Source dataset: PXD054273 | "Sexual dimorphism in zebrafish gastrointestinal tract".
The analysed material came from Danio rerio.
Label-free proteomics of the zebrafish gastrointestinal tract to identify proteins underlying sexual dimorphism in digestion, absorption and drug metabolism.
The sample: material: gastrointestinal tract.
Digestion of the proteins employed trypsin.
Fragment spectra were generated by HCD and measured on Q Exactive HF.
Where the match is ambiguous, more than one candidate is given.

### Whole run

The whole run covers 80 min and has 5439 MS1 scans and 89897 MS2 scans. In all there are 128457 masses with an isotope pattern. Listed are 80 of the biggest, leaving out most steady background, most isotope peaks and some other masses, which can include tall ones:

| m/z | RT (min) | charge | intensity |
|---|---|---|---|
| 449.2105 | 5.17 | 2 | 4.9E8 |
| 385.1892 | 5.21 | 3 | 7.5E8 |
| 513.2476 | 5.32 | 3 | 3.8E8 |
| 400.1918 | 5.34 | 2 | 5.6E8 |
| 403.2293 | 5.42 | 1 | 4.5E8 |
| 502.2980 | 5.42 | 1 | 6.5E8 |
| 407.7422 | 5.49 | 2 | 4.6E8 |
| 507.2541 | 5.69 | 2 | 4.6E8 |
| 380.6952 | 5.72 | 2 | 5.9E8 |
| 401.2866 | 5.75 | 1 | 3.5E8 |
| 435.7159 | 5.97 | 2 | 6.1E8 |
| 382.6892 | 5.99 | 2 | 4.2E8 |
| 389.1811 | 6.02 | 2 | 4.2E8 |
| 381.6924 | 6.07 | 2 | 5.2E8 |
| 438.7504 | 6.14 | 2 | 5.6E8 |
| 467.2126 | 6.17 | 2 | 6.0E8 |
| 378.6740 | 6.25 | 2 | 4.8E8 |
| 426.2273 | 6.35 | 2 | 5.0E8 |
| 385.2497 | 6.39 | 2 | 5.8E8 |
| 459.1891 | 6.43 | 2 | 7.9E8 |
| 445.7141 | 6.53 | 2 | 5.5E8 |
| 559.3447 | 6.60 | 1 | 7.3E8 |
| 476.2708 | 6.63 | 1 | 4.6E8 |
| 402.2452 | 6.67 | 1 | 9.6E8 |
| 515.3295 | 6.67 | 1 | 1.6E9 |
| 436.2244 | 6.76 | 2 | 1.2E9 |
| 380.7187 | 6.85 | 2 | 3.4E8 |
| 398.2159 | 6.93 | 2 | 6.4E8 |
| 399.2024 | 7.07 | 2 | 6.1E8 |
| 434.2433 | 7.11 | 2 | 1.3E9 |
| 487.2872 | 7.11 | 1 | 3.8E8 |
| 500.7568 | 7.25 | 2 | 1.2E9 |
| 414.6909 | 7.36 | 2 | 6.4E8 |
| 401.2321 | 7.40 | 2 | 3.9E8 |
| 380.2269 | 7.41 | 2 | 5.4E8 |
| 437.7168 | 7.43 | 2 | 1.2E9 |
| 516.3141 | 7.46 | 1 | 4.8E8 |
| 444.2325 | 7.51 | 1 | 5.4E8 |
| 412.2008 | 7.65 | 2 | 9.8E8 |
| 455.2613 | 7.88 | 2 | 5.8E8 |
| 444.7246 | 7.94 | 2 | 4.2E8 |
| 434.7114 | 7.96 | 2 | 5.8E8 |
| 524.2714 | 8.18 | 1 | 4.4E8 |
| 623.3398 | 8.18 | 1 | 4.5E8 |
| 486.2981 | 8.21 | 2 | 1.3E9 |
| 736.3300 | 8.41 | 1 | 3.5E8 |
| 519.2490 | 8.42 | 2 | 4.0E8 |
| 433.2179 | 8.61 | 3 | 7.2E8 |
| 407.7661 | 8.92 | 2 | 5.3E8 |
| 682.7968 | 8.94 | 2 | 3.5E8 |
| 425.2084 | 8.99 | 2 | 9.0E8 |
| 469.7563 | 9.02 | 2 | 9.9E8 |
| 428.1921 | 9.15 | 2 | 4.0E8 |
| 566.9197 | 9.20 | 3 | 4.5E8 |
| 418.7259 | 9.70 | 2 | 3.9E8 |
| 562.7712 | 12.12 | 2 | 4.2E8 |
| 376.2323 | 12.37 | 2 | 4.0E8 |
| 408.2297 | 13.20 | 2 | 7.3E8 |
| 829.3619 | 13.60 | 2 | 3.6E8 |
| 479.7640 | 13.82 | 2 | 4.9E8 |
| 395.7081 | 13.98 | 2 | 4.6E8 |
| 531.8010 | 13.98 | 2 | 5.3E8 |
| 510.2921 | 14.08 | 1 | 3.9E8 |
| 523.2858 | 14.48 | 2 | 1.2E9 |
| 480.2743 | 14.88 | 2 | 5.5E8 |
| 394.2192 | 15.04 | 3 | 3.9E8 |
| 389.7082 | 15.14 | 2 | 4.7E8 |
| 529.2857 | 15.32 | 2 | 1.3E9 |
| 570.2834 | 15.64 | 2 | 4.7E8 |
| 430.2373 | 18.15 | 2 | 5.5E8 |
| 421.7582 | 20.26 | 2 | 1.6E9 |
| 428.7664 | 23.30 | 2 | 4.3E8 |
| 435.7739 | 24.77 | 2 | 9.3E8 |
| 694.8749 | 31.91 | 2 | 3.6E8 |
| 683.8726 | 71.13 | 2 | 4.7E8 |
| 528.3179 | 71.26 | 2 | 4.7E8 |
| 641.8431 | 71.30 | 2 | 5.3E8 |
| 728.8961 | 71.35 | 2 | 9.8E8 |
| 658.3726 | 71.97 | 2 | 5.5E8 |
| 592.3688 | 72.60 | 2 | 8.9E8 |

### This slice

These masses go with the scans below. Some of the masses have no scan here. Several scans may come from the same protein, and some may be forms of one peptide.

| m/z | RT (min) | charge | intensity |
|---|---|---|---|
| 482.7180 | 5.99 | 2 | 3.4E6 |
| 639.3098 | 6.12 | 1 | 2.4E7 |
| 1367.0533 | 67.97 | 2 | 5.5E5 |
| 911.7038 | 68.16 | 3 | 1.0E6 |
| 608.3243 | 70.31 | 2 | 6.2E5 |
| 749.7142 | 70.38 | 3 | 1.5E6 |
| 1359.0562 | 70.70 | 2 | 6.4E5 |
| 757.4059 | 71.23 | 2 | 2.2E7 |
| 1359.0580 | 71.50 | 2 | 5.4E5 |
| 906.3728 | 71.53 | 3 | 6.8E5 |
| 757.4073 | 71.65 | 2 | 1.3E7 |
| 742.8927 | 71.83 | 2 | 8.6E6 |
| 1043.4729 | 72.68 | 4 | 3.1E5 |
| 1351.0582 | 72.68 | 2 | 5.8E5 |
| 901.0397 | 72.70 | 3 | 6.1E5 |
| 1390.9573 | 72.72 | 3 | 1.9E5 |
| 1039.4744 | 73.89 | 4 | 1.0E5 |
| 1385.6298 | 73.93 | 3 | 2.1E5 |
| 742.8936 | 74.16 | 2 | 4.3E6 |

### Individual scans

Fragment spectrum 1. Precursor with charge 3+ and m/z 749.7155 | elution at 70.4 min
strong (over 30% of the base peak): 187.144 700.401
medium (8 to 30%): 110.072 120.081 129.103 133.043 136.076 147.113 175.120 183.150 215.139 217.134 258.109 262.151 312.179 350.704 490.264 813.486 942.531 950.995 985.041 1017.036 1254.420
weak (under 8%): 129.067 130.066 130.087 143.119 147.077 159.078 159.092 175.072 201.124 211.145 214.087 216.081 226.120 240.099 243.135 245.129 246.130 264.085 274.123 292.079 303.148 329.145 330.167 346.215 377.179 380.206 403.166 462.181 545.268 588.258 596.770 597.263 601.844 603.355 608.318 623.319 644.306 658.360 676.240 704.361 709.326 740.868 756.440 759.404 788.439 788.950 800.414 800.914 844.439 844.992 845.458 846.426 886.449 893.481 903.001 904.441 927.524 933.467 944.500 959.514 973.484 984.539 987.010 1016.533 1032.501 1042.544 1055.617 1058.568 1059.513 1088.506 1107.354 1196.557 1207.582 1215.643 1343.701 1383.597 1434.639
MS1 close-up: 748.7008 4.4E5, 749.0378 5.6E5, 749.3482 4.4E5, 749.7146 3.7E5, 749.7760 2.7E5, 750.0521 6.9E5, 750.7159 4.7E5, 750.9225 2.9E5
Fragment ions: {"Imm-C(cam)": 133.043, "a2": 147.077, "b2": 175.072, "y1": 175.120, "b3-18": 258.109, "b4-18": 329.145, "y6^2": 350.704, "y3": 377.179, "internal-C[+57.0215]LE": 403.166, "b5": 462.181, "y4": 490.264, "b11-17^2": 588.258, "b11^2": 596.770, "y5": 603.355, "b12-18^2": 644.306, "y6": 700.401, "b13-17^2": 709.326, "y7": 813.486, "y15^2": 893.481, "b9": 904.441, "y8": 942.531, "y16^2": 950.995, "b10": 1032.501, "y9": 1055.617, "y10": 1215.643, "y11": 1343.701}
Best match: SSTADSNKLQC[+57.0215]LEIPILSDR (99%)
From: trypsin (prss59.1, F1R894)

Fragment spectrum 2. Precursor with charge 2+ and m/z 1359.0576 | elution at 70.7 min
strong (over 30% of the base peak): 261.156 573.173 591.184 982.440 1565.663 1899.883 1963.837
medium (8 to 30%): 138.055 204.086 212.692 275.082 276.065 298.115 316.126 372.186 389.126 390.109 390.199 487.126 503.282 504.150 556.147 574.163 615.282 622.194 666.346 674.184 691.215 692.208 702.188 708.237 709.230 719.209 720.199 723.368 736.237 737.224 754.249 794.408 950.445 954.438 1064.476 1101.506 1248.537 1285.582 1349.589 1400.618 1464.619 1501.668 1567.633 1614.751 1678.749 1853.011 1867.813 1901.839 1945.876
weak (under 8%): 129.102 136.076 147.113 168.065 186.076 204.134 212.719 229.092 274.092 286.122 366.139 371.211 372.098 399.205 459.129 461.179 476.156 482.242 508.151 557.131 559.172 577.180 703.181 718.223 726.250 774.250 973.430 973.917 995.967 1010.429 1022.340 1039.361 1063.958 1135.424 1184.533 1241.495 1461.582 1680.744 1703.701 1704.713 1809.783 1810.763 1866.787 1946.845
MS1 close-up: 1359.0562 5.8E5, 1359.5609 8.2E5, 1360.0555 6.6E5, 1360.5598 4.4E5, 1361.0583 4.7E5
Fragment ions: {"y1-18": 129.102, "Imm-Y": 136.076, "y1": 147.113, "y2": 204.134, "internal-NN": 229.092, "y3": 261.156, "internal-C[+57.0215]N": 275.082, "b2": 276.065, "internal-PGM": 286.122, "internal-NNS-18": 298.115, "internal-NNS": 316.126, "b3-18": 372.098, "y4-18": 372.186, "internal-C[+57.0215]NN": 389.126, "b3": 390.109, "y4": 390.199, "internal-PGMI": 399.205, "a4": 476.156, "b4-17": 487.126, "y5": 503.282, "b4": 504.150, "b5-18": 573.173, "b5-17": 574.163, "b5": 591.184, "internal-PGMITD": 615.282, "y6": 666.346, "y7": 723.368, "a6": 726.250, "b6-18": 736.237, "b6-17": 737.224, "b6": 754.249, "y8": 794.408, "y9": 954.438, "y18-18^2": 973.430, "y18-17^2": 973.917, "y18^2": 982.440, "b9-17": 1022.340, "b9": 1039.361, "y19^2": 1063.958, "y10": 1101.506, "b10-17": 1135.424, "y11": 1248.537, "y12-64": 1285.582, "y12": 1349.589, "y13-64": 1400.618, "y13": 1464.619, "y14-64": 1501.668, "y14": 1565.663, "y15-64": 1614.751, "y15": 1678.749, "y16": 1809.783, "y18-17": 1946.845}
Best match: DC[+57.0215]NNSYPGMITDTM[+15.9949]FC[+57.0215]AGYLEGGK (99%)
From: trypsin (prss59.1, F1R894)

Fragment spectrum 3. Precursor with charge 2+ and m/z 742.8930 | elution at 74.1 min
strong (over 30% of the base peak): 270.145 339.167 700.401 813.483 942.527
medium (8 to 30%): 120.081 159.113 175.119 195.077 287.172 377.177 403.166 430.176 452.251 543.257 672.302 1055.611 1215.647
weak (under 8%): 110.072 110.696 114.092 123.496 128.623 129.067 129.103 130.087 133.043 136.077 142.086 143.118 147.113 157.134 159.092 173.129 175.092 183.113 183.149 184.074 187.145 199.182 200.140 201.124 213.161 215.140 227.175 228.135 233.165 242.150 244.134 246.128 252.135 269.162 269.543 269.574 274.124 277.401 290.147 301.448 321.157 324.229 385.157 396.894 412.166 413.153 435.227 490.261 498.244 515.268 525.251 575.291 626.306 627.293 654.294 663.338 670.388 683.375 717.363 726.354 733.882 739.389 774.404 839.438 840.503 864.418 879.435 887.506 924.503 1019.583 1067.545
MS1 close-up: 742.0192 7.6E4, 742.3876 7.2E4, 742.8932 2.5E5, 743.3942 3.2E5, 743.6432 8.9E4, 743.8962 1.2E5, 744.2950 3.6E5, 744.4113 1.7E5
Relative to scan 1, this peptide measures about 762.35 Da lighter. Recurring here: that scan's y1, y3, y4, y6, y7, y8, y9 and y10. Shifted by that mass: that scan's b9 to 142.086 (b1 here), b10 to 270.145 (b2 here).
Fragment ions: {"a1": 114.092, "Imm-C(cam)": 133.043, "b1": 142.086, "internal-LS-28": 173.129, "y1": 175.119, "internal-LS-18": 183.113, "internal-IL-28": 199.182, "internal-LS": 201.124, "internal-IL": 227.175, "a2": 242.150, "internal-C[+57.0215]L-28": 246.128, "b2-18": 252.135, "b2": 270.145, "internal-C[+57.0215]L": 274.124, "y2": 290.147, "internal-IPI": 324.229, "y3": 377.177, "internal-C[+57.0215]LE-18": 385.157, "internal-C[+57.0215]LE": 403.166, "b3-18": 412.166, "b3-17": 413.153, "b3": 430.176, "y4": 490.261, "a4": 515.268, "b4-18": 525.251, "b4": 543.257, "b5-18": 654.294, "b5": 672.302, "y6-17": 683.375, "y6": 700.401, "prec-18^2": 733.882, "y7": 813.483, "y8": 942.527, "y9": 1055.611, "y10": 1215.647}
Best match: [+27.9949]-LQC[+57.0215]LEIPILSDR (85%)
From: trypsin (prss59.1, F1R894)

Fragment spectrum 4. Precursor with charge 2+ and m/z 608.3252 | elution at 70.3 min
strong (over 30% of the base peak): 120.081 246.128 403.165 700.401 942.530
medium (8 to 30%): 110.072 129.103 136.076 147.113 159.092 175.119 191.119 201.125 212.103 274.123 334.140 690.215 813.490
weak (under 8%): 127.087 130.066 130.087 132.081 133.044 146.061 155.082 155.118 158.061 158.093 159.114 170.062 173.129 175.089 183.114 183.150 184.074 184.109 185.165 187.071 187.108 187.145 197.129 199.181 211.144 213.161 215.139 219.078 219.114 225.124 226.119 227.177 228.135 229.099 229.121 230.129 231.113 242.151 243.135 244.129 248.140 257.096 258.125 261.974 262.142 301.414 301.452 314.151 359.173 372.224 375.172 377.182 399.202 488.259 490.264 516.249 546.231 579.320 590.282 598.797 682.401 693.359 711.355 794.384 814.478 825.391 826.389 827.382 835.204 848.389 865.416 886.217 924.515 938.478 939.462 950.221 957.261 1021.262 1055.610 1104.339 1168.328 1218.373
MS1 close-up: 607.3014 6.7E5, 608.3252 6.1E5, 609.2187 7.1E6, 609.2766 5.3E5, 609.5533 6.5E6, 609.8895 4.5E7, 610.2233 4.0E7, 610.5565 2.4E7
Against scan 1, the neutral mass is about 1031.49 Da lighter. The peaks in common include scan 1's y1, y3, y4, y6, y7, y8 and y9.
Fragment ions: {"a1": 133.044, "y1-17": 158.093, "internal-LS-28": 173.129, "y1": 175.119, "internal-LS-18": 183.114, "internal-IP-28": 183.150, "internal-IL-28": 199.181, "internal-LS": 201.125, "internal-IP": 211.144, "internal-LE-28": 215.139, "internal-LE-18": 225.124, "internal-IL": 227.177, "internal-LE": 243.135, "a2": 246.128, "b2": 274.123, "y3-18": 359.173, "a3": 375.172, "y3": 377.182, "b3": 403.165, "y4": 490.264, "b4": 516.249, "y6": 700.401, "y7": 813.490, "y8-18": 924.515, "y8": 942.530, "y9": 1055.610}
Best match: C[+57.0215]LEIPILSDR (99%)
From: trypsin (prss59.1, F1R894)

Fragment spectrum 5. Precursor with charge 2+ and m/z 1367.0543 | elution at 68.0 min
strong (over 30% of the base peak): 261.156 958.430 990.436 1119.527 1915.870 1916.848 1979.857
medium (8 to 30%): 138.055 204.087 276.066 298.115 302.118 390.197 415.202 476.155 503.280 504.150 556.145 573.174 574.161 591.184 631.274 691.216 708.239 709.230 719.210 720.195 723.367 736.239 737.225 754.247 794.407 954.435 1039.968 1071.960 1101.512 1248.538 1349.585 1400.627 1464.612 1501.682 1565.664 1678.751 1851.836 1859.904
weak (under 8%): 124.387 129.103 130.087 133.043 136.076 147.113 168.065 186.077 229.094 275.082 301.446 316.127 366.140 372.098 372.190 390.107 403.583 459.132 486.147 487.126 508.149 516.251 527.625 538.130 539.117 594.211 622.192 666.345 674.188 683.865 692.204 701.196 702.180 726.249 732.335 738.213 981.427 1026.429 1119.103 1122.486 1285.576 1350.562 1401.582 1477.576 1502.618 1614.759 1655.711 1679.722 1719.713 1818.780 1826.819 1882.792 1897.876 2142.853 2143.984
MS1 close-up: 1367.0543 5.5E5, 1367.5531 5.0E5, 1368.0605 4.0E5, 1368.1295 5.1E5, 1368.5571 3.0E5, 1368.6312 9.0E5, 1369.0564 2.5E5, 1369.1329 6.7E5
Against scan 2, the neutral mass is about 15.99 Da heavier. Recurring here: scan 2's y8, y9, y10, y11, y12, y13, y14 and y15. Moved by the same mass, divided by the ion's charge: scan 2's y18^2 to 990.436, y19^2 to 1071.960.
Fragment ions: {"y1-18": 129.103, "y1-17": 130.087, "Imm-C(cam)": 133.043, "Imm-Y": 136.076, "y1": 147.113, "internal-NN": 229.094, "y3": 261.156, "internal-C[+57.0215]N": 275.082, "b2": 276.066, "internal-NNS-18": 298.115, "internal-PGM[+15.9949]": 302.118, "internal-NNS": 316.127, "b3-18": 372.098, "y4-18": 372.190, "b3": 390.107, "y4": 390.197, "internal-PGM[+15.9949]I": 415.202, "a4": 476.155, "b4-18": 486.147, "b4-17": 487.126, "y5": 503.280, "b4": 504.150, "internal-PGM[+15.9949]IT": 516.251, "b5-18": 573.174, "b5-17": 574.161, "b5": 591.184, "internal-PGM[+15.9949]ITD": 631.274, "y6": 666.345, "y7": 723.367, "a6": 726.249, "b6-18": 736.239, "b6-17": 737.225, "b6": 754.247, "y8": 794.407, "y9": 954.435, "y18-64^2": 958.430, "y18-18^2": 981.427, "y18^2": 990.436, "y19-64^2": 1039.968, "y19^2": 1071.960, "y10": 1101.512, "y11": 1248.538, "y12": 1349.585, "y13": 1464.612, "y14": 1565.664, "y15": 1678.751, "y17": 1882.792, "y18": 1979.857}
Best match: DC[+57.0215]NNSYPGM[+15.9949]ITDTM[+15.9949]FC[+57.0215]AGYLEGGK (99%)
From: trypsin (prss59.1, F1R894)

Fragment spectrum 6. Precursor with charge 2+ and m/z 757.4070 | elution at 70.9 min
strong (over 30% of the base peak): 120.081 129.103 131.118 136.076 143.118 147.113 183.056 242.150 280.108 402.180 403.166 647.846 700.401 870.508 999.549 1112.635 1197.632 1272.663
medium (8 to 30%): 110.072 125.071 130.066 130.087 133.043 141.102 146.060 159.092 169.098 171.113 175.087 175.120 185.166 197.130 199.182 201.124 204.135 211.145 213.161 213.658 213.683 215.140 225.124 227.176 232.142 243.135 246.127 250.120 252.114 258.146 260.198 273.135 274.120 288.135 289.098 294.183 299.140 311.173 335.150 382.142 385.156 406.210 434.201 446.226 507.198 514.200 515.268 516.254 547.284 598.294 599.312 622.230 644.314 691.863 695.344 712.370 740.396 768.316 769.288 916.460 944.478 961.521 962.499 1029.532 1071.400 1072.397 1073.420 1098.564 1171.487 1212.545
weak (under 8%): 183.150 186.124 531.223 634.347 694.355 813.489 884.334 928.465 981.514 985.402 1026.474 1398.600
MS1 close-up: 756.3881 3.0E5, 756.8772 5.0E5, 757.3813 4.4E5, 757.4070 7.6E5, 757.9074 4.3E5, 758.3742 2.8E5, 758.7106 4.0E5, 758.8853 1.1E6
Fragment ions: {"Imm-C(cam)": 133.043, "y1": 175.120, "b2-17": 225.124, "b2": 242.150, "b3-17": 385.156, "b3": 402.180, "internal-C[+57.0215]LE": 403.166, "y3": 434.201, "b4": 515.268, "internal-C[+57.0215]LEI": 516.254, "internal-QC[+57.0215]LE": 531.223, "y4": 547.284, "b5": 644.314, "y11-18^2": 691.863, "y6-17": 740.396, "y7": 870.508, "y8": 999.549, "y9": 1112.635, "y10": 1272.663}
Best match: LQC[+57.0215]LEIPILSD[+57.0215]R (75%)
From: trypsin (prss59.1, F1R894), if the peptide is right

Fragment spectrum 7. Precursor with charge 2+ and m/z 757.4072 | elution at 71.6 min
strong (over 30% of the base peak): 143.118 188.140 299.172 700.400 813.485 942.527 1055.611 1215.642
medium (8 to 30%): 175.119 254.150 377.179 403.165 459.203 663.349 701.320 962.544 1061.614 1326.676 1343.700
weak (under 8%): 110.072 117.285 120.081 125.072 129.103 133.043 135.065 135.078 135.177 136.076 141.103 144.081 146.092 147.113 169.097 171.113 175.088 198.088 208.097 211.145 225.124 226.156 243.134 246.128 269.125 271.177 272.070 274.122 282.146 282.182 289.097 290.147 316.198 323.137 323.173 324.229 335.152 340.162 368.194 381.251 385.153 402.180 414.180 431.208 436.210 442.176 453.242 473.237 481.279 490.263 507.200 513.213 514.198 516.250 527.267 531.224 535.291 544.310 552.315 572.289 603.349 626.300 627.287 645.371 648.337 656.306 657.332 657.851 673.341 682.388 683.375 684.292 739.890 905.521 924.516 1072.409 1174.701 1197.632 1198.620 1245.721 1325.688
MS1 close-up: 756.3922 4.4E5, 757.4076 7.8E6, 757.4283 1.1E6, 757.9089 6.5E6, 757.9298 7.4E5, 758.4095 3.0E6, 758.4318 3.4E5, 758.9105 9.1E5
Against scan 3, this peptide measures about 29.03 Da heavier. Shared peaks include scan 3's y2, y3, y4, y6, y7, y8, y9 and y10. Moved by the same mass: scan 3's b1 to 171.113, b2 to 299.172, b3 to 459.203, b4 to 572.289.
Fragment ions: {"Imm-C(cam)": 133.043, "a1": 143.118, "b1": 171.113, "y1": 175.119, "internal-IP": 211.145, "internal-LE-18": 225.124, "internal-LE": 243.134, "internal-C[+57.0215]L-28": 246.128, "a2": 271.177, "internal-C[+57.0215]L": 274.122, "b2-17": 282.146, "internal-QC[+57.0215]": 289.097, "y2": 290.147, "b2": 299.172, "internal-IPI": 324.229, "y3": 377.179, "internal-C[+57.0215]LE-18": 385.153, "internal-QC[+57.0215]L": 402.180, "internal-C[+57.0215]LE": 403.165, "a3": 431.208, "b3-17": 442.176, "b3": 459.203, "y4-17": 473.237, "y4": 490.263, "internal-C[+57.0215]LEI": 516.250, "internal-QC[+57.0215]LE": 531.224, "b4": 572.289, "y5": 603.349, "y11-18^2": 663.349, "y6-18": 682.388, "y6-17": 683.375, "y6": 700.400, "y7": 813.485, "y8-18": 924.516, "y8": 942.527, "y9": 1055.611, "y10-18": 1197.632, "y10-17": 1198.620, "y10": 1215.642, "y11-18": 1325.688, "y11-17": 1326.676, "y11": 1343.700}
Best match: [+57.0215]-LQC[+57.0215]LEIPILSDR (85%)
From: trypsin (prss59.1, F1R894)

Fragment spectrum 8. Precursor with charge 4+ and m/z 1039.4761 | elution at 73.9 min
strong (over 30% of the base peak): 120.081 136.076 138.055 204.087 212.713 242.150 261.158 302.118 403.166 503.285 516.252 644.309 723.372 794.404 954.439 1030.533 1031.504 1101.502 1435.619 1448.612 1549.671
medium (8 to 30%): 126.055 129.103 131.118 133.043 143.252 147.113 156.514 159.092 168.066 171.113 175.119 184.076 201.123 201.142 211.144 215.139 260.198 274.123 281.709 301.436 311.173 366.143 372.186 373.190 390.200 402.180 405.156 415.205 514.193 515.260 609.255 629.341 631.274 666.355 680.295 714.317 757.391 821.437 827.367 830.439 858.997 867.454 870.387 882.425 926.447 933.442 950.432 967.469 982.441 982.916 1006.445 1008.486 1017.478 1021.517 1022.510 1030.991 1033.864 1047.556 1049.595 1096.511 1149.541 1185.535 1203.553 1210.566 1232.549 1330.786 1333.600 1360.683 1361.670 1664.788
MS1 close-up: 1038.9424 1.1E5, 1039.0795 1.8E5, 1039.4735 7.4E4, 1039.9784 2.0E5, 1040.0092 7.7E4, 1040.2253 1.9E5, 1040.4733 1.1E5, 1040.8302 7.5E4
Against scan 5, the neutral mass is about 1421.78 Da heavier. Recurring here: scan 5's y3, y4, y5, y6, y7, y8, y9 and y10.
Fragment ions: {"Imm-F": 120.081, "y1-18": 129.103, "Imm-C(cam)": 133.043, "Imm-Y": 136.076, "y1": 147.113, "b2": 242.150, "y3": 261.158, "internal-PGM[+15.9949]": 302.118, "y4-18": 372.186, "y4": 390.200, "b3": 402.180, "internal-C[+57.0215]LE": 403.166, "internal-PGM[+15.9949]I": 415.205, "y5": 503.285, "b4": 515.260, "internal-C[+57.0215]LEI": 516.252, "internal-PGM[+15.9949]ITD": 631.274, "b5": 644.309, "y6": 666.355, "y7": 723.372, "b6": 757.391, "y8": 794.404, "y18-64^2": 950.432, "y9": 954.439, "y18^2": 982.441, "b18^2": 1096.511, "y10": 1101.502, "y11": 1232.549, "y12": 1333.600, "y13": 1448.612, "y14": 1549.671}
Best match: LQC[+57.0215]LEIPILSDRDC[+57.0215]NNSYPGM[+15.9949]ITDTMFC[+57.0215]AGYLEGGK (98%)
From: trypsin (prss59.1, F1R894)

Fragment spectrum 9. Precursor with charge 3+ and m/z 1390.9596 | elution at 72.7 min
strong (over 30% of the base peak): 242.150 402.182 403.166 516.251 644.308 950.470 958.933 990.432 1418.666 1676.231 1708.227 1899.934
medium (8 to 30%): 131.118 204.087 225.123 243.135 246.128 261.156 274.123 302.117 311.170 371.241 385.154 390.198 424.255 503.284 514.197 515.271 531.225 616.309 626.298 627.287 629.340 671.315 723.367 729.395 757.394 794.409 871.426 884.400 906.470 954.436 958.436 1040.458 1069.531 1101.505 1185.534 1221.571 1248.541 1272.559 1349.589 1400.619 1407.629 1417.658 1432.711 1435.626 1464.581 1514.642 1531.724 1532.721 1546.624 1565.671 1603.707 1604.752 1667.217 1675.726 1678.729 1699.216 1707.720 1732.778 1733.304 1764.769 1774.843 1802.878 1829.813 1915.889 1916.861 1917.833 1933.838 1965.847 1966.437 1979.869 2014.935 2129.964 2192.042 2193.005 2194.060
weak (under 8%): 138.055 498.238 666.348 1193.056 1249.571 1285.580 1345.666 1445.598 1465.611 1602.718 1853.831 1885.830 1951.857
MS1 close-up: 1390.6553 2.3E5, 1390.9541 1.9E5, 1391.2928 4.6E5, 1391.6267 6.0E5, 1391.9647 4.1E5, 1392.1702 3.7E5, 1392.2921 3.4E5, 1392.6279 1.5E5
Against scan 8, this peptide measures about 15.98 Da heavier. Shared peaks include scan 8's y3, y4, y5, y6, y7, y8, y9 and y10. Moved by the same mass, divided by the ion's charge: scan 8's y11 to 1248.541, y12 to 1349.589, y14 to 1565.671, y18^2 to 990.432.
Fragment ions: {"b2-17": 225.123, "b2": 242.150, "y3": 261.156, "internal-PGM[+15.9949]": 302.117, "b3-17": 385.154, "y4": 390.198, "b3": 402.182, "internal-C[+57.0215]LE": 403.166, "b4-17": 498.238, "y5": 503.284, "b4": 515.271, "internal-C[+57.0215]LEI": 516.251, "internal-QC[+57.0215]LE": 531.225, "a5": 616.309, "b5-18": 626.298, "b5-17": 627.287, "b5": 644.308, "y6": 666.348, "y7": 723.367, "a6": 729.395, "b6": 757.394, "y8": 794.409, "y9": 954.436, "y18-64^2": 958.436, "y18-64^2 13C": 958.933, "y18^2": 990.432, "y10": 1101.505, "y11": 1248.541, "y12": 1349.589, "y13-64": 1400.619, "y14": 1565.671, "y30-17^2": 1699.216, "y18": 1979.869}
Best match: LQC[+57.0215]LEIPILSDRDC[+57.0215]NNSYPGM[+15.9949]ITDTM[+15.9949]FC[+57.0215]AGYLEGGK (98%)
From: trypsin (prss59.1, F1R894)

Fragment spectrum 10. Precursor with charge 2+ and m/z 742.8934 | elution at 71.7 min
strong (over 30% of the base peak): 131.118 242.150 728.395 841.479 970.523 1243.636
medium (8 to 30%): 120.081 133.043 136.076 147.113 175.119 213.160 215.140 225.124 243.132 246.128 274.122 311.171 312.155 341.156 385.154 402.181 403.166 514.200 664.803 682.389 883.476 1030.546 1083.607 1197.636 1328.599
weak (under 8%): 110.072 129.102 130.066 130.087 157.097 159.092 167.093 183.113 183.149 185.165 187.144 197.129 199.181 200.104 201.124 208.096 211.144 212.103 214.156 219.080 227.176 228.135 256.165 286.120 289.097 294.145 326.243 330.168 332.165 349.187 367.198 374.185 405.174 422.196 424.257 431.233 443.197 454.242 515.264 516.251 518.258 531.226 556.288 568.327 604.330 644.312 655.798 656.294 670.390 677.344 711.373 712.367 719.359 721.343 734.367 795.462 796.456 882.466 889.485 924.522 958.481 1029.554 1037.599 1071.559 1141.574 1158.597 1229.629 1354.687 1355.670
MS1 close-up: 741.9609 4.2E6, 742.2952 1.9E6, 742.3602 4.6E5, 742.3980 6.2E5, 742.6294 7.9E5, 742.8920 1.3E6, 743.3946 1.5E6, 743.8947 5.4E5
Relative to scan 8, this peptide measures about 2670.10 Da lighter. Shared peaks include scan 8's b2, b3, b4 and b5.
Fragment ions: {"Imm-C(cam)": 133.043, "y1": 175.119, "internal-IP-28": 183.149, "internal-IL-28": 199.181, "internal-IP": 211.144, "a2": 214.156, "b2-17": 225.124, "internal-IL": 227.176, "b2": 242.150, "internal-C[+57.0215]L-28": 246.128, "internal-C[+57.0215]L": 274.122, "internal-QC[+57.0215]": 289.097, "a3": 374.185, "b3-17": 385.154, "b3": 402.181, "internal-C[+57.0215]LE": 403.166, "y3": 405.174, "b4": 515.264, "internal-C[+57.0215]LEI": 516.251, "y4": 518.258, "internal-QC[+57.0215]LE": 531.226, "b5": 644.312, "y11-18^2": 677.344, "y6-17": 711.373, "y6": 728.395, "y7": 841.479, "y8": 970.523, "y9": 1083.607, "y10": 1243.636}
Best match: LQC[+57.0215]LEIPILS[+27.9949]DR (90%)
From: trypsin (prss59.1, F1R894)

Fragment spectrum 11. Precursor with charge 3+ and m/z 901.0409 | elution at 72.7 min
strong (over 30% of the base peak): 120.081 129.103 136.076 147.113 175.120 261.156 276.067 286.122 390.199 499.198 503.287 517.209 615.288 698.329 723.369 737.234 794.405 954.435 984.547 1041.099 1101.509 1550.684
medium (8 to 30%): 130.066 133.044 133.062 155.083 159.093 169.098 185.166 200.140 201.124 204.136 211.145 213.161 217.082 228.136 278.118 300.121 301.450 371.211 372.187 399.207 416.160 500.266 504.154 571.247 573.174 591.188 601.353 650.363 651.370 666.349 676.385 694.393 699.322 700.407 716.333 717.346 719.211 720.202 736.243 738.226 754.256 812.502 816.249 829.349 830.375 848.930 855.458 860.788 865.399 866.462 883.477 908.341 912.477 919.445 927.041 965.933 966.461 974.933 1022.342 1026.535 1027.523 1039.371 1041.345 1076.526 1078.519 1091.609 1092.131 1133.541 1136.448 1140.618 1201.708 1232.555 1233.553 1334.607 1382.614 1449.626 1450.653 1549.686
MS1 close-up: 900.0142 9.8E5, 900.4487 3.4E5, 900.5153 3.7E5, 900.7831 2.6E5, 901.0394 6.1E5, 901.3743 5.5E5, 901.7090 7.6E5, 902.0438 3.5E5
Against scan 2, this peptide measures about 16.00 Da lighter. The peaks in common include that scan's y3, y4, y5, y6, y7, y8, y9 and y10. Moved by the same mass: that scan's y11 to 1232.555, y14 to 1549.686.
Fragment ions: {"Imm-F": 120.081, "y1-18": 129.103, "Imm-C(cam)": 133.044, "Imm-Y": 136.076, "y1": 147.113, "internal-PG": 155.083, "y2": 204.136, "internal-TD": 217.082, "y3": 261.156, "b2": 276.067, "internal-PGM": 286.122, "y4-18": 372.187, "y4": 390.199, "internal-PGMI": 399.207, "y5": 503.287, "b4": 504.154, "b5-18": 573.174, "b5": 591.188, "internal-PGMITD": 615.288, "y6": 666.349, "y7": 723.369, "b6-18": 736.243, "b6-17": 737.234, "b6": 754.256, "y8": 794.405, "b8": 908.341, "y9": 954.435, "y18-17^2": 965.933, "b9-17": 1022.342, "b9": 1039.371, "y10": 1101.509, "y11": 1232.555, "y11 13C": 1233.553, "y14": 1549.686, "y14 13C": 1550.684}
Best match: DC[+57.0215]NNSYPGMITDTMFC[+57.0215]AGYLEGGK (99%)
From: trypsin (prss59.1, F1R894)

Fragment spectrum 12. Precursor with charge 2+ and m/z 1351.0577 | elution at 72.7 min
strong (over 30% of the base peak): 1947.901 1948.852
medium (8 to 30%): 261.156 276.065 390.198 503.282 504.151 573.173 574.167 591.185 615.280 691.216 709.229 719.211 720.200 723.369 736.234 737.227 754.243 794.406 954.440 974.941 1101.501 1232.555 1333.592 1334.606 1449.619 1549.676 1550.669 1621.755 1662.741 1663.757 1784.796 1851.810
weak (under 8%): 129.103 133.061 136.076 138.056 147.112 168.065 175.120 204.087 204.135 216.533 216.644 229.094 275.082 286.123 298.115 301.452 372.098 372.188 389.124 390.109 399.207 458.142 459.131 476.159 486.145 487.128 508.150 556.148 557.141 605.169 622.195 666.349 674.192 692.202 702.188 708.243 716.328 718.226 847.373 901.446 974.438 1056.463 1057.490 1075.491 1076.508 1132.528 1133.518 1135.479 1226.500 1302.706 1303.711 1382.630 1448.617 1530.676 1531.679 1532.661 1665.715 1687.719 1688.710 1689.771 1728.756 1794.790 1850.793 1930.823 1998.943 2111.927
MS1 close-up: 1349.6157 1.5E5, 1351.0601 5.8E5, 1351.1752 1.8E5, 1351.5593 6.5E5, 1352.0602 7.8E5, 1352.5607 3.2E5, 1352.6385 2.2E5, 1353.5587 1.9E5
Same neutral mass as scan 11, in a different charge state and at about the same time. The peaks in common include scan 11's y5, y6, y7, y8, y9, y10, y11 and y14.
Fragment ions: {"y1-18": 129.103, "Imm-Y": 136.076, "y1": 147.112, "y2": 204.135, "internal-NN": 229.094, "y3": 261.156, "internal-C[+57.0215]N": 275.082, "b2": 276.065, "internal-PGM": 286.123, "b3-18": 372.098, "y4-18": 372.188, "internal-C[+57.0215]NN": 389.124, "b3": 390.109, "y4": 390.198, "internal-PGMI": 399.207, "a4": 476.159, "b4-18": 486.145, "b4-17": 487.128, "y5": 503.282, "b4": 504.151, "b5-18": 573.173, "b5-17": 574.167, "b5": 591.185, "internal-PGMITD": 615.280, "y6": 666.349, "y7": 723.369, "b6-18": 736.234, "b6-17": 737.227, "b6": 754.243, "y8": 794.406, "y9": 954.440, "y18^2": 974.438, "y10": 1101.501, "y11": 1232.555, "y12": 1333.592, "y12 13C": 1334.606, "y13": 1448.617, "y13 13C": 1449.619, "y14-18": 1531.679, "y14-17": 1532.661, "y14": 1549.676, "y14 13C": 1550.669, "y15": 1662.741, "y15 13C": 1663.757, "y17": 1850.793, "y17 13C": 1851.810, "y18-17": 1930.823, "y18": 1947.901}
Best match: DC[+57.0215]NNSYPGMITDTMFC[+57.0215]AGYLEGGK (99%)
From: trypsin (prss59.1, F1R894)

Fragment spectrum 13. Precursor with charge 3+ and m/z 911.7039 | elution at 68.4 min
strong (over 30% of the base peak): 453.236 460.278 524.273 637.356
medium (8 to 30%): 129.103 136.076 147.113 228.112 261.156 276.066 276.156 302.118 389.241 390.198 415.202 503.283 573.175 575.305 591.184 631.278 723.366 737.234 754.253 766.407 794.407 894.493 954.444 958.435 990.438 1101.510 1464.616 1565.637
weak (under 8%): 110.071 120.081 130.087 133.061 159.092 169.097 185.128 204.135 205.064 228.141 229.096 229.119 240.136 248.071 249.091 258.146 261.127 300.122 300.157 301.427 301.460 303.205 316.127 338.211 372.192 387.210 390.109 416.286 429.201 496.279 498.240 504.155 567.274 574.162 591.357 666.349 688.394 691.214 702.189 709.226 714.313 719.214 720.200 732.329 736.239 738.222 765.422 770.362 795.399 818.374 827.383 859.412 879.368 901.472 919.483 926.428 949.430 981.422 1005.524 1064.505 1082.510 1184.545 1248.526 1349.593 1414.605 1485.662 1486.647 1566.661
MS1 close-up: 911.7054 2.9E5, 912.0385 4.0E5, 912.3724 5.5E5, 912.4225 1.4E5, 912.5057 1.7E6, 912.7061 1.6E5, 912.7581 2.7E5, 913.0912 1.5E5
Same neutral mass as scan 5, in a different charge state and at about the same time. Shared peaks include that scan's y7, y8, y9, y10, y11, y12, y13 and y18^2.
Fragment ions: {"Imm-F": 120.081, "y1-18": 129.103, "y1-17": 130.087, "Imm-Y": 136.076, "y1": 147.113, "y2": 204.135, "a2": 248.071, "y3": 261.156, "b2": 276.066, "internal-LEG": 300.157, "internal-PGM[+15.9949]": 302.118, "internal-NNS": 316.127, "y4-18": 372.192, "b3": 390.109, "y4": 390.198, "internal-PGM[+15.9949]I": 415.202, "y5": 503.283, "b4": 504.155, "b5-18": 573.175, "b5-17": 574.162, "b5": 591.184, "internal-PGM[+15.9949]ITD": 631.278, "y6": 666.349, "y7": 723.366, "b6-18": 736.239, "b6": 754.253, "y8": 794.407, "y9": 954.444, "y18-64^2": 958.435, "y18-18^2": 981.422, "y18^2": 990.438, "y10": 1101.510, "y11-64": 1184.545, "y11": 1248.526, "y12": 1349.593, "y13": 1464.616}
Best match: DC[+57.0215]NNSYPGM[+15.9949]ITDTM[+15.9949]FC[+57.0215]AGYLEGGK (98%)
From: trypsin (prss59.1, F1R894)

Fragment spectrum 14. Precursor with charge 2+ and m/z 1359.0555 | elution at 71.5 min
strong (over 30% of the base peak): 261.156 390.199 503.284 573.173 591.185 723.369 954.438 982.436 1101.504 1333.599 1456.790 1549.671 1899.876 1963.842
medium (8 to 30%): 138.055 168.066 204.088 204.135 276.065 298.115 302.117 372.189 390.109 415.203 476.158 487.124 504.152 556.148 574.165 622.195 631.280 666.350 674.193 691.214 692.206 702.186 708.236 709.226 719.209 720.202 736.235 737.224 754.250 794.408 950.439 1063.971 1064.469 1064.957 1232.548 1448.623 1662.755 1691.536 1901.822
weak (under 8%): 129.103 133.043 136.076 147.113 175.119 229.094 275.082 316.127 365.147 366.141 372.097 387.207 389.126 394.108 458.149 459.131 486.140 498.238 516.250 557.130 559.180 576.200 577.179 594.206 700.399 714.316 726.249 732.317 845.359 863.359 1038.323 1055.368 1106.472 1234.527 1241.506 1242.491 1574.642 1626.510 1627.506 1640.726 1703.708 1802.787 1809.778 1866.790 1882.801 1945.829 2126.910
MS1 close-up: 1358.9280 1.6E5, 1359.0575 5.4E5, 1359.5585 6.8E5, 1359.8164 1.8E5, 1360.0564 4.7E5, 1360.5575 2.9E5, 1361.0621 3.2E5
The same precursor as scan 2. A modification may sit on another residue here, which would move the fragments between the two sites. The peaks in common include that scan's y6, y7, y8, y9, y10, y16, y18^2 and y19^2.
Fragment ions: {"y1-18": 129.103, "Imm-C(cam)": 133.043, "Imm-Y": 136.076, "y1": 147.113, "y2": 204.135, "internal-NN": 229.094, "y3": 261.156, "internal-C[+57.0215]N": 275.082, "b2": 276.065, "internal-NNS-18": 298.115, "internal-PGM[+15.9949]": 302.117, "internal-NNS": 316.127, "internal-NSY": 365.147, "b3-18": 372.097, "y4-18": 372.189, "internal-C[+57.0215]NN": 389.126, "b3": 390.109, "y4": 390.199, "internal-PGM[+15.9949]I": 415.203, "a4": 476.158, "b4-18": 486.140, "b4-17": 487.124, "y5": 503.284, "b4": 504.152, "internal-PGM[+15.9949]IT": 516.250, "b5-18": 573.173, "b5": 591.185, "internal-PGM[+15.9949]ITD": 631.280, "y6": 666.350, "y7": 723.369, "a6": 726.249, "b6-18": 736.235, "b6-17": 737.224, "b6": 754.250, "y8": 794.408, "y18-64^2": 950.439, "y9": 954.438, "y18^2": 982.436, "b9-17": 1038.323, "b9": 1055.368, "y19^2": 1063.971, "y19^2 13C": 1064.469, "y10": 1101.504, "y11": 1232.548, "y12": 1333.599, "y13": 1448.623, "y14": 1549.671, "y15": 1662.755, "y16": 1809.778, "y18-64": 1899.876}
Best match: DC[+57.0215]NNSYPGM[+15.9949]ITDTMFC[+57.0215]AGYLEGGK (99%)
From: trypsin (prss59.1, F1R894)

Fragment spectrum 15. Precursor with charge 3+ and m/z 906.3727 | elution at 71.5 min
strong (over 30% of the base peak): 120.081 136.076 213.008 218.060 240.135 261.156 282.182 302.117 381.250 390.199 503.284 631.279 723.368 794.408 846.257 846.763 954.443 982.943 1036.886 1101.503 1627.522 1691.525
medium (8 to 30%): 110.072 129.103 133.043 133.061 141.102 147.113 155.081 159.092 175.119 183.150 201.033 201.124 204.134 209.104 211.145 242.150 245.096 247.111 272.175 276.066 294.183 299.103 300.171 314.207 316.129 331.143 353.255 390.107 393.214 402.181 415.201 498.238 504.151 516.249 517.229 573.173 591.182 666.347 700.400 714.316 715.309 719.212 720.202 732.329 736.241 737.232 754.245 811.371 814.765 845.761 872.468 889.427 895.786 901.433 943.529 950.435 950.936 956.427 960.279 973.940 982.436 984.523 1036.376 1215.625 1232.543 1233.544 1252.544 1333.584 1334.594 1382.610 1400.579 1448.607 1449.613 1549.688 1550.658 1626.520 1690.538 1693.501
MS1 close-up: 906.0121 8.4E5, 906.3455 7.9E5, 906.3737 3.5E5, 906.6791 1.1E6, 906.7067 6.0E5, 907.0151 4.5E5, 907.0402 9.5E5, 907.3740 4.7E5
The same neutral mass as scan 14, at another charge and at about the same time. Recurring here: that scan's y7, y8, y9, y10, y11, y12, y13 and y18^2.
Fragment ions: {"Imm-F": 120.081, "y1-18": 129.103, "Imm-C(cam)": 133.043, "Imm-Y": 136.076, "y1": 147.113, "y2": 204.134, "y3": 261.156, "b2": 276.066, "internal-PGM[+15.9949]": 302.117, "b3": 390.107, "y4": 390.199, "internal-PGM[+15.9949]I": 415.201, "y5": 503.284, "b4": 504.151, "internal-PGM[+15.9949]IT": 516.249, "b5-18": 573.173, "b5": 591.182, "internal-PGM[+15.9949]ITD": 631.279, "y6": 666.347, "y7": 723.368, "b6-18": 736.241, "b6": 754.245, "y8": 794.408, "y18-64^2": 950.435, "y18-64^2 13C": 950.936, "y9": 954.443, "y18^2": 982.436, "y18^2 13C": 982.943, "y10": 1101.503, "y11": 1232.543, "y11 13C": 1233.544, "y12": 1333.584, "y12 13C": 1334.594, "y13": 1448.607}
Best match: DC[+57.0215]NNSYPGM[+15.9949]ITDTMFC[+57.0215]AGYLEGGK (98%)
From: trypsin (prss59.1, F1R894)

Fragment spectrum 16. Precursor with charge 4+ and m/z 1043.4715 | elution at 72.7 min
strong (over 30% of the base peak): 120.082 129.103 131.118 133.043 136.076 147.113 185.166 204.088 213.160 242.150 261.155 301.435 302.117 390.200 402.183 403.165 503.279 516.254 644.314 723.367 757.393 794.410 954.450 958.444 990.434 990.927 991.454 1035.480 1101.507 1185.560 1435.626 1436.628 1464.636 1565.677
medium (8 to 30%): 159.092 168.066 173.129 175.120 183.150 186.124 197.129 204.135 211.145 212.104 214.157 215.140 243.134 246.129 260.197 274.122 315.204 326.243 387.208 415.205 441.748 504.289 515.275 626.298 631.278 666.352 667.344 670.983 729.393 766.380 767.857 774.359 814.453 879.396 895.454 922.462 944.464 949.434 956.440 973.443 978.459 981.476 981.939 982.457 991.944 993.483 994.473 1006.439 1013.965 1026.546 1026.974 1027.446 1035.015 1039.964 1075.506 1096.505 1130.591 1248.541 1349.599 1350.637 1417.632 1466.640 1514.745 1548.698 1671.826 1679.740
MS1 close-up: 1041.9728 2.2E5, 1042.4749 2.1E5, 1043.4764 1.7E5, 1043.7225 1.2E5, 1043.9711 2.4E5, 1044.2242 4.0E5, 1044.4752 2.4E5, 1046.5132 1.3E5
Same neutral mass as scan 9, in a different charge state and at about the same time. The peaks in common include scan 9's y7, y8, y9, y10, y11, y12, y14 and y18^2.
Fragment ions: {"Imm-F": 120.082, "y1-18": 129.103, "Imm-C(cam)": 133.043, "Imm-Y": 136.076, "y1": 147.113, "y2-18": 186.124, "y2": 204.135, "a2": 214.157, "b2": 242.150, "y3": 261.155, "internal-PGM[+15.9949]": 302.117, "y4": 390.200, "b3": 402.183, "internal-C[+57.0215]LE": 403.165, "internal-PGM[+15.9949]I": 415.205, "y5": 503.279, "b4": 515.275, "internal-C[+57.0215]LEI": 516.254, "b5-18": 626.298, "internal-PGM[+15.9949]ITD": 631.278, "b5": 644.314, "y6": 666.352, "y7": 723.367, "b6": 757.393, "y8": 794.410, "y9": 954.450, "y18^2": 990.434, "y18^2 13C": 990.927, "b18^2": 1096.505, "y10": 1101.507, "y11": 1248.541, "y12": 1349.599, "y13": 1464.636, "y14": 1565.677}
Best match: LQC[+57.0215]LEIPILSDRDC[+57.0215]NNSYPGM[+15.9949]ITDTM[+15.9949]FC[+57.0215]AGYLEGGK (98%)
From: trypsin (prss59.1, F1R894)

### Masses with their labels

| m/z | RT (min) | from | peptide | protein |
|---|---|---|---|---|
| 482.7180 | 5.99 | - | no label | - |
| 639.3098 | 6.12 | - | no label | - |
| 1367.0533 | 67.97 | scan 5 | DC[+57.0215]NNSYPGM[+15.9949]ITDTM[+15.9949]FC[+57.0215]AGYLEGGK | prss59.1 |
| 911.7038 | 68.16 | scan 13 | DC[+57.0215]NNSYPGM[+15.9949]ITDTM[+15.9949]FC[+57.0215]AGYLEGGK | prss59.1 |
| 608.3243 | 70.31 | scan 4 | C[+57.0215]LEIPILSDR | prss59.1 |
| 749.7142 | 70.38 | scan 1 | SSTADSNKLQC[+57.0215]LEIPILSDR | prss59.1 |
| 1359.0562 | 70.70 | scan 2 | DC[+57.0215]NNSYPGMITDTM[+15.9949]FC[+57.0215]AGYLEGGK | prss59.1 |
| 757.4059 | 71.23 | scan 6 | LQC[+57.0215]LEIPILSD[+57.0215]R (uncertain) | prss59.1, if the peptide is right |
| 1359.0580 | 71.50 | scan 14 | DC[+57.0215]NNSYPGM[+15.9949]ITDTMFC[+57.0215]AGYLEGGK | prss59.1 |
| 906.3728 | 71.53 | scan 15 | DC[+57.0215]NNSYPGM[+15.9949]ITDTMFC[+57.0215]AGYLEGGK | prss59.1 |
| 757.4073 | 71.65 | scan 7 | [+57.0215]-LQC[+57.0215]LEIPILSDR | prss59.1 |
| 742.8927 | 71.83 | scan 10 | LQC[+57.0215]LEIPILS[+27.9949]DR | prss59.1 |
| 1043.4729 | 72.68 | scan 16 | LQC[+57.0215]LEIPILSDRDC[+57.0215]NNSYPGM[+15.9949]ITDTM[+15.9949]FC[+57.0215]AGYLEGGK | prss59.1 |
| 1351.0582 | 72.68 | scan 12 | DC[+57.0215]NNSYPGMITDTMFC[+57.0215]AGYLEGGK | prss59.1 |
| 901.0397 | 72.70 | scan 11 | DC[+57.0215]NNSYPGMITDTMFC[+57.0215]AGYLEGGK | prss59.1 |
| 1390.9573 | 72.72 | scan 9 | LQC[+57.0215]LEIPILSDRDC[+57.0215]NNSYPGM[+15.9949]ITDTM[+15.9949]FC[+57.0215]AGYLEGGK | prss59.1 |
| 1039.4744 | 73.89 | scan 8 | LQC[+57.0215]LEIPILSDRDC[+57.0215]NNSYPGM[+15.9949]ITDTMFC[+57.0215]AGYLEGGK | prss59.1 |
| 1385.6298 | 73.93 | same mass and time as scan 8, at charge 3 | LQC[+57.0215]LEIPILSDRDC[+57.0215]NNSYPGM[+15.9949]ITDTMFC[+57.0215]AGYLEGGK | prss59.1 |
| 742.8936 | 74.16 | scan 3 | [+27.9949]-LQC[+57.0215]LEIPILSDR | prss59.1 |

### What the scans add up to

- Scans 1, 2, 3, 4, 5, 7, 8, 9, 10, 11, 12, 13, 14, 15 and 16: 5 peptides of trypsin (prss59.1, F1R894). These scans cover residues 146-189 of its 242 residues. Scan 6 may belong here too.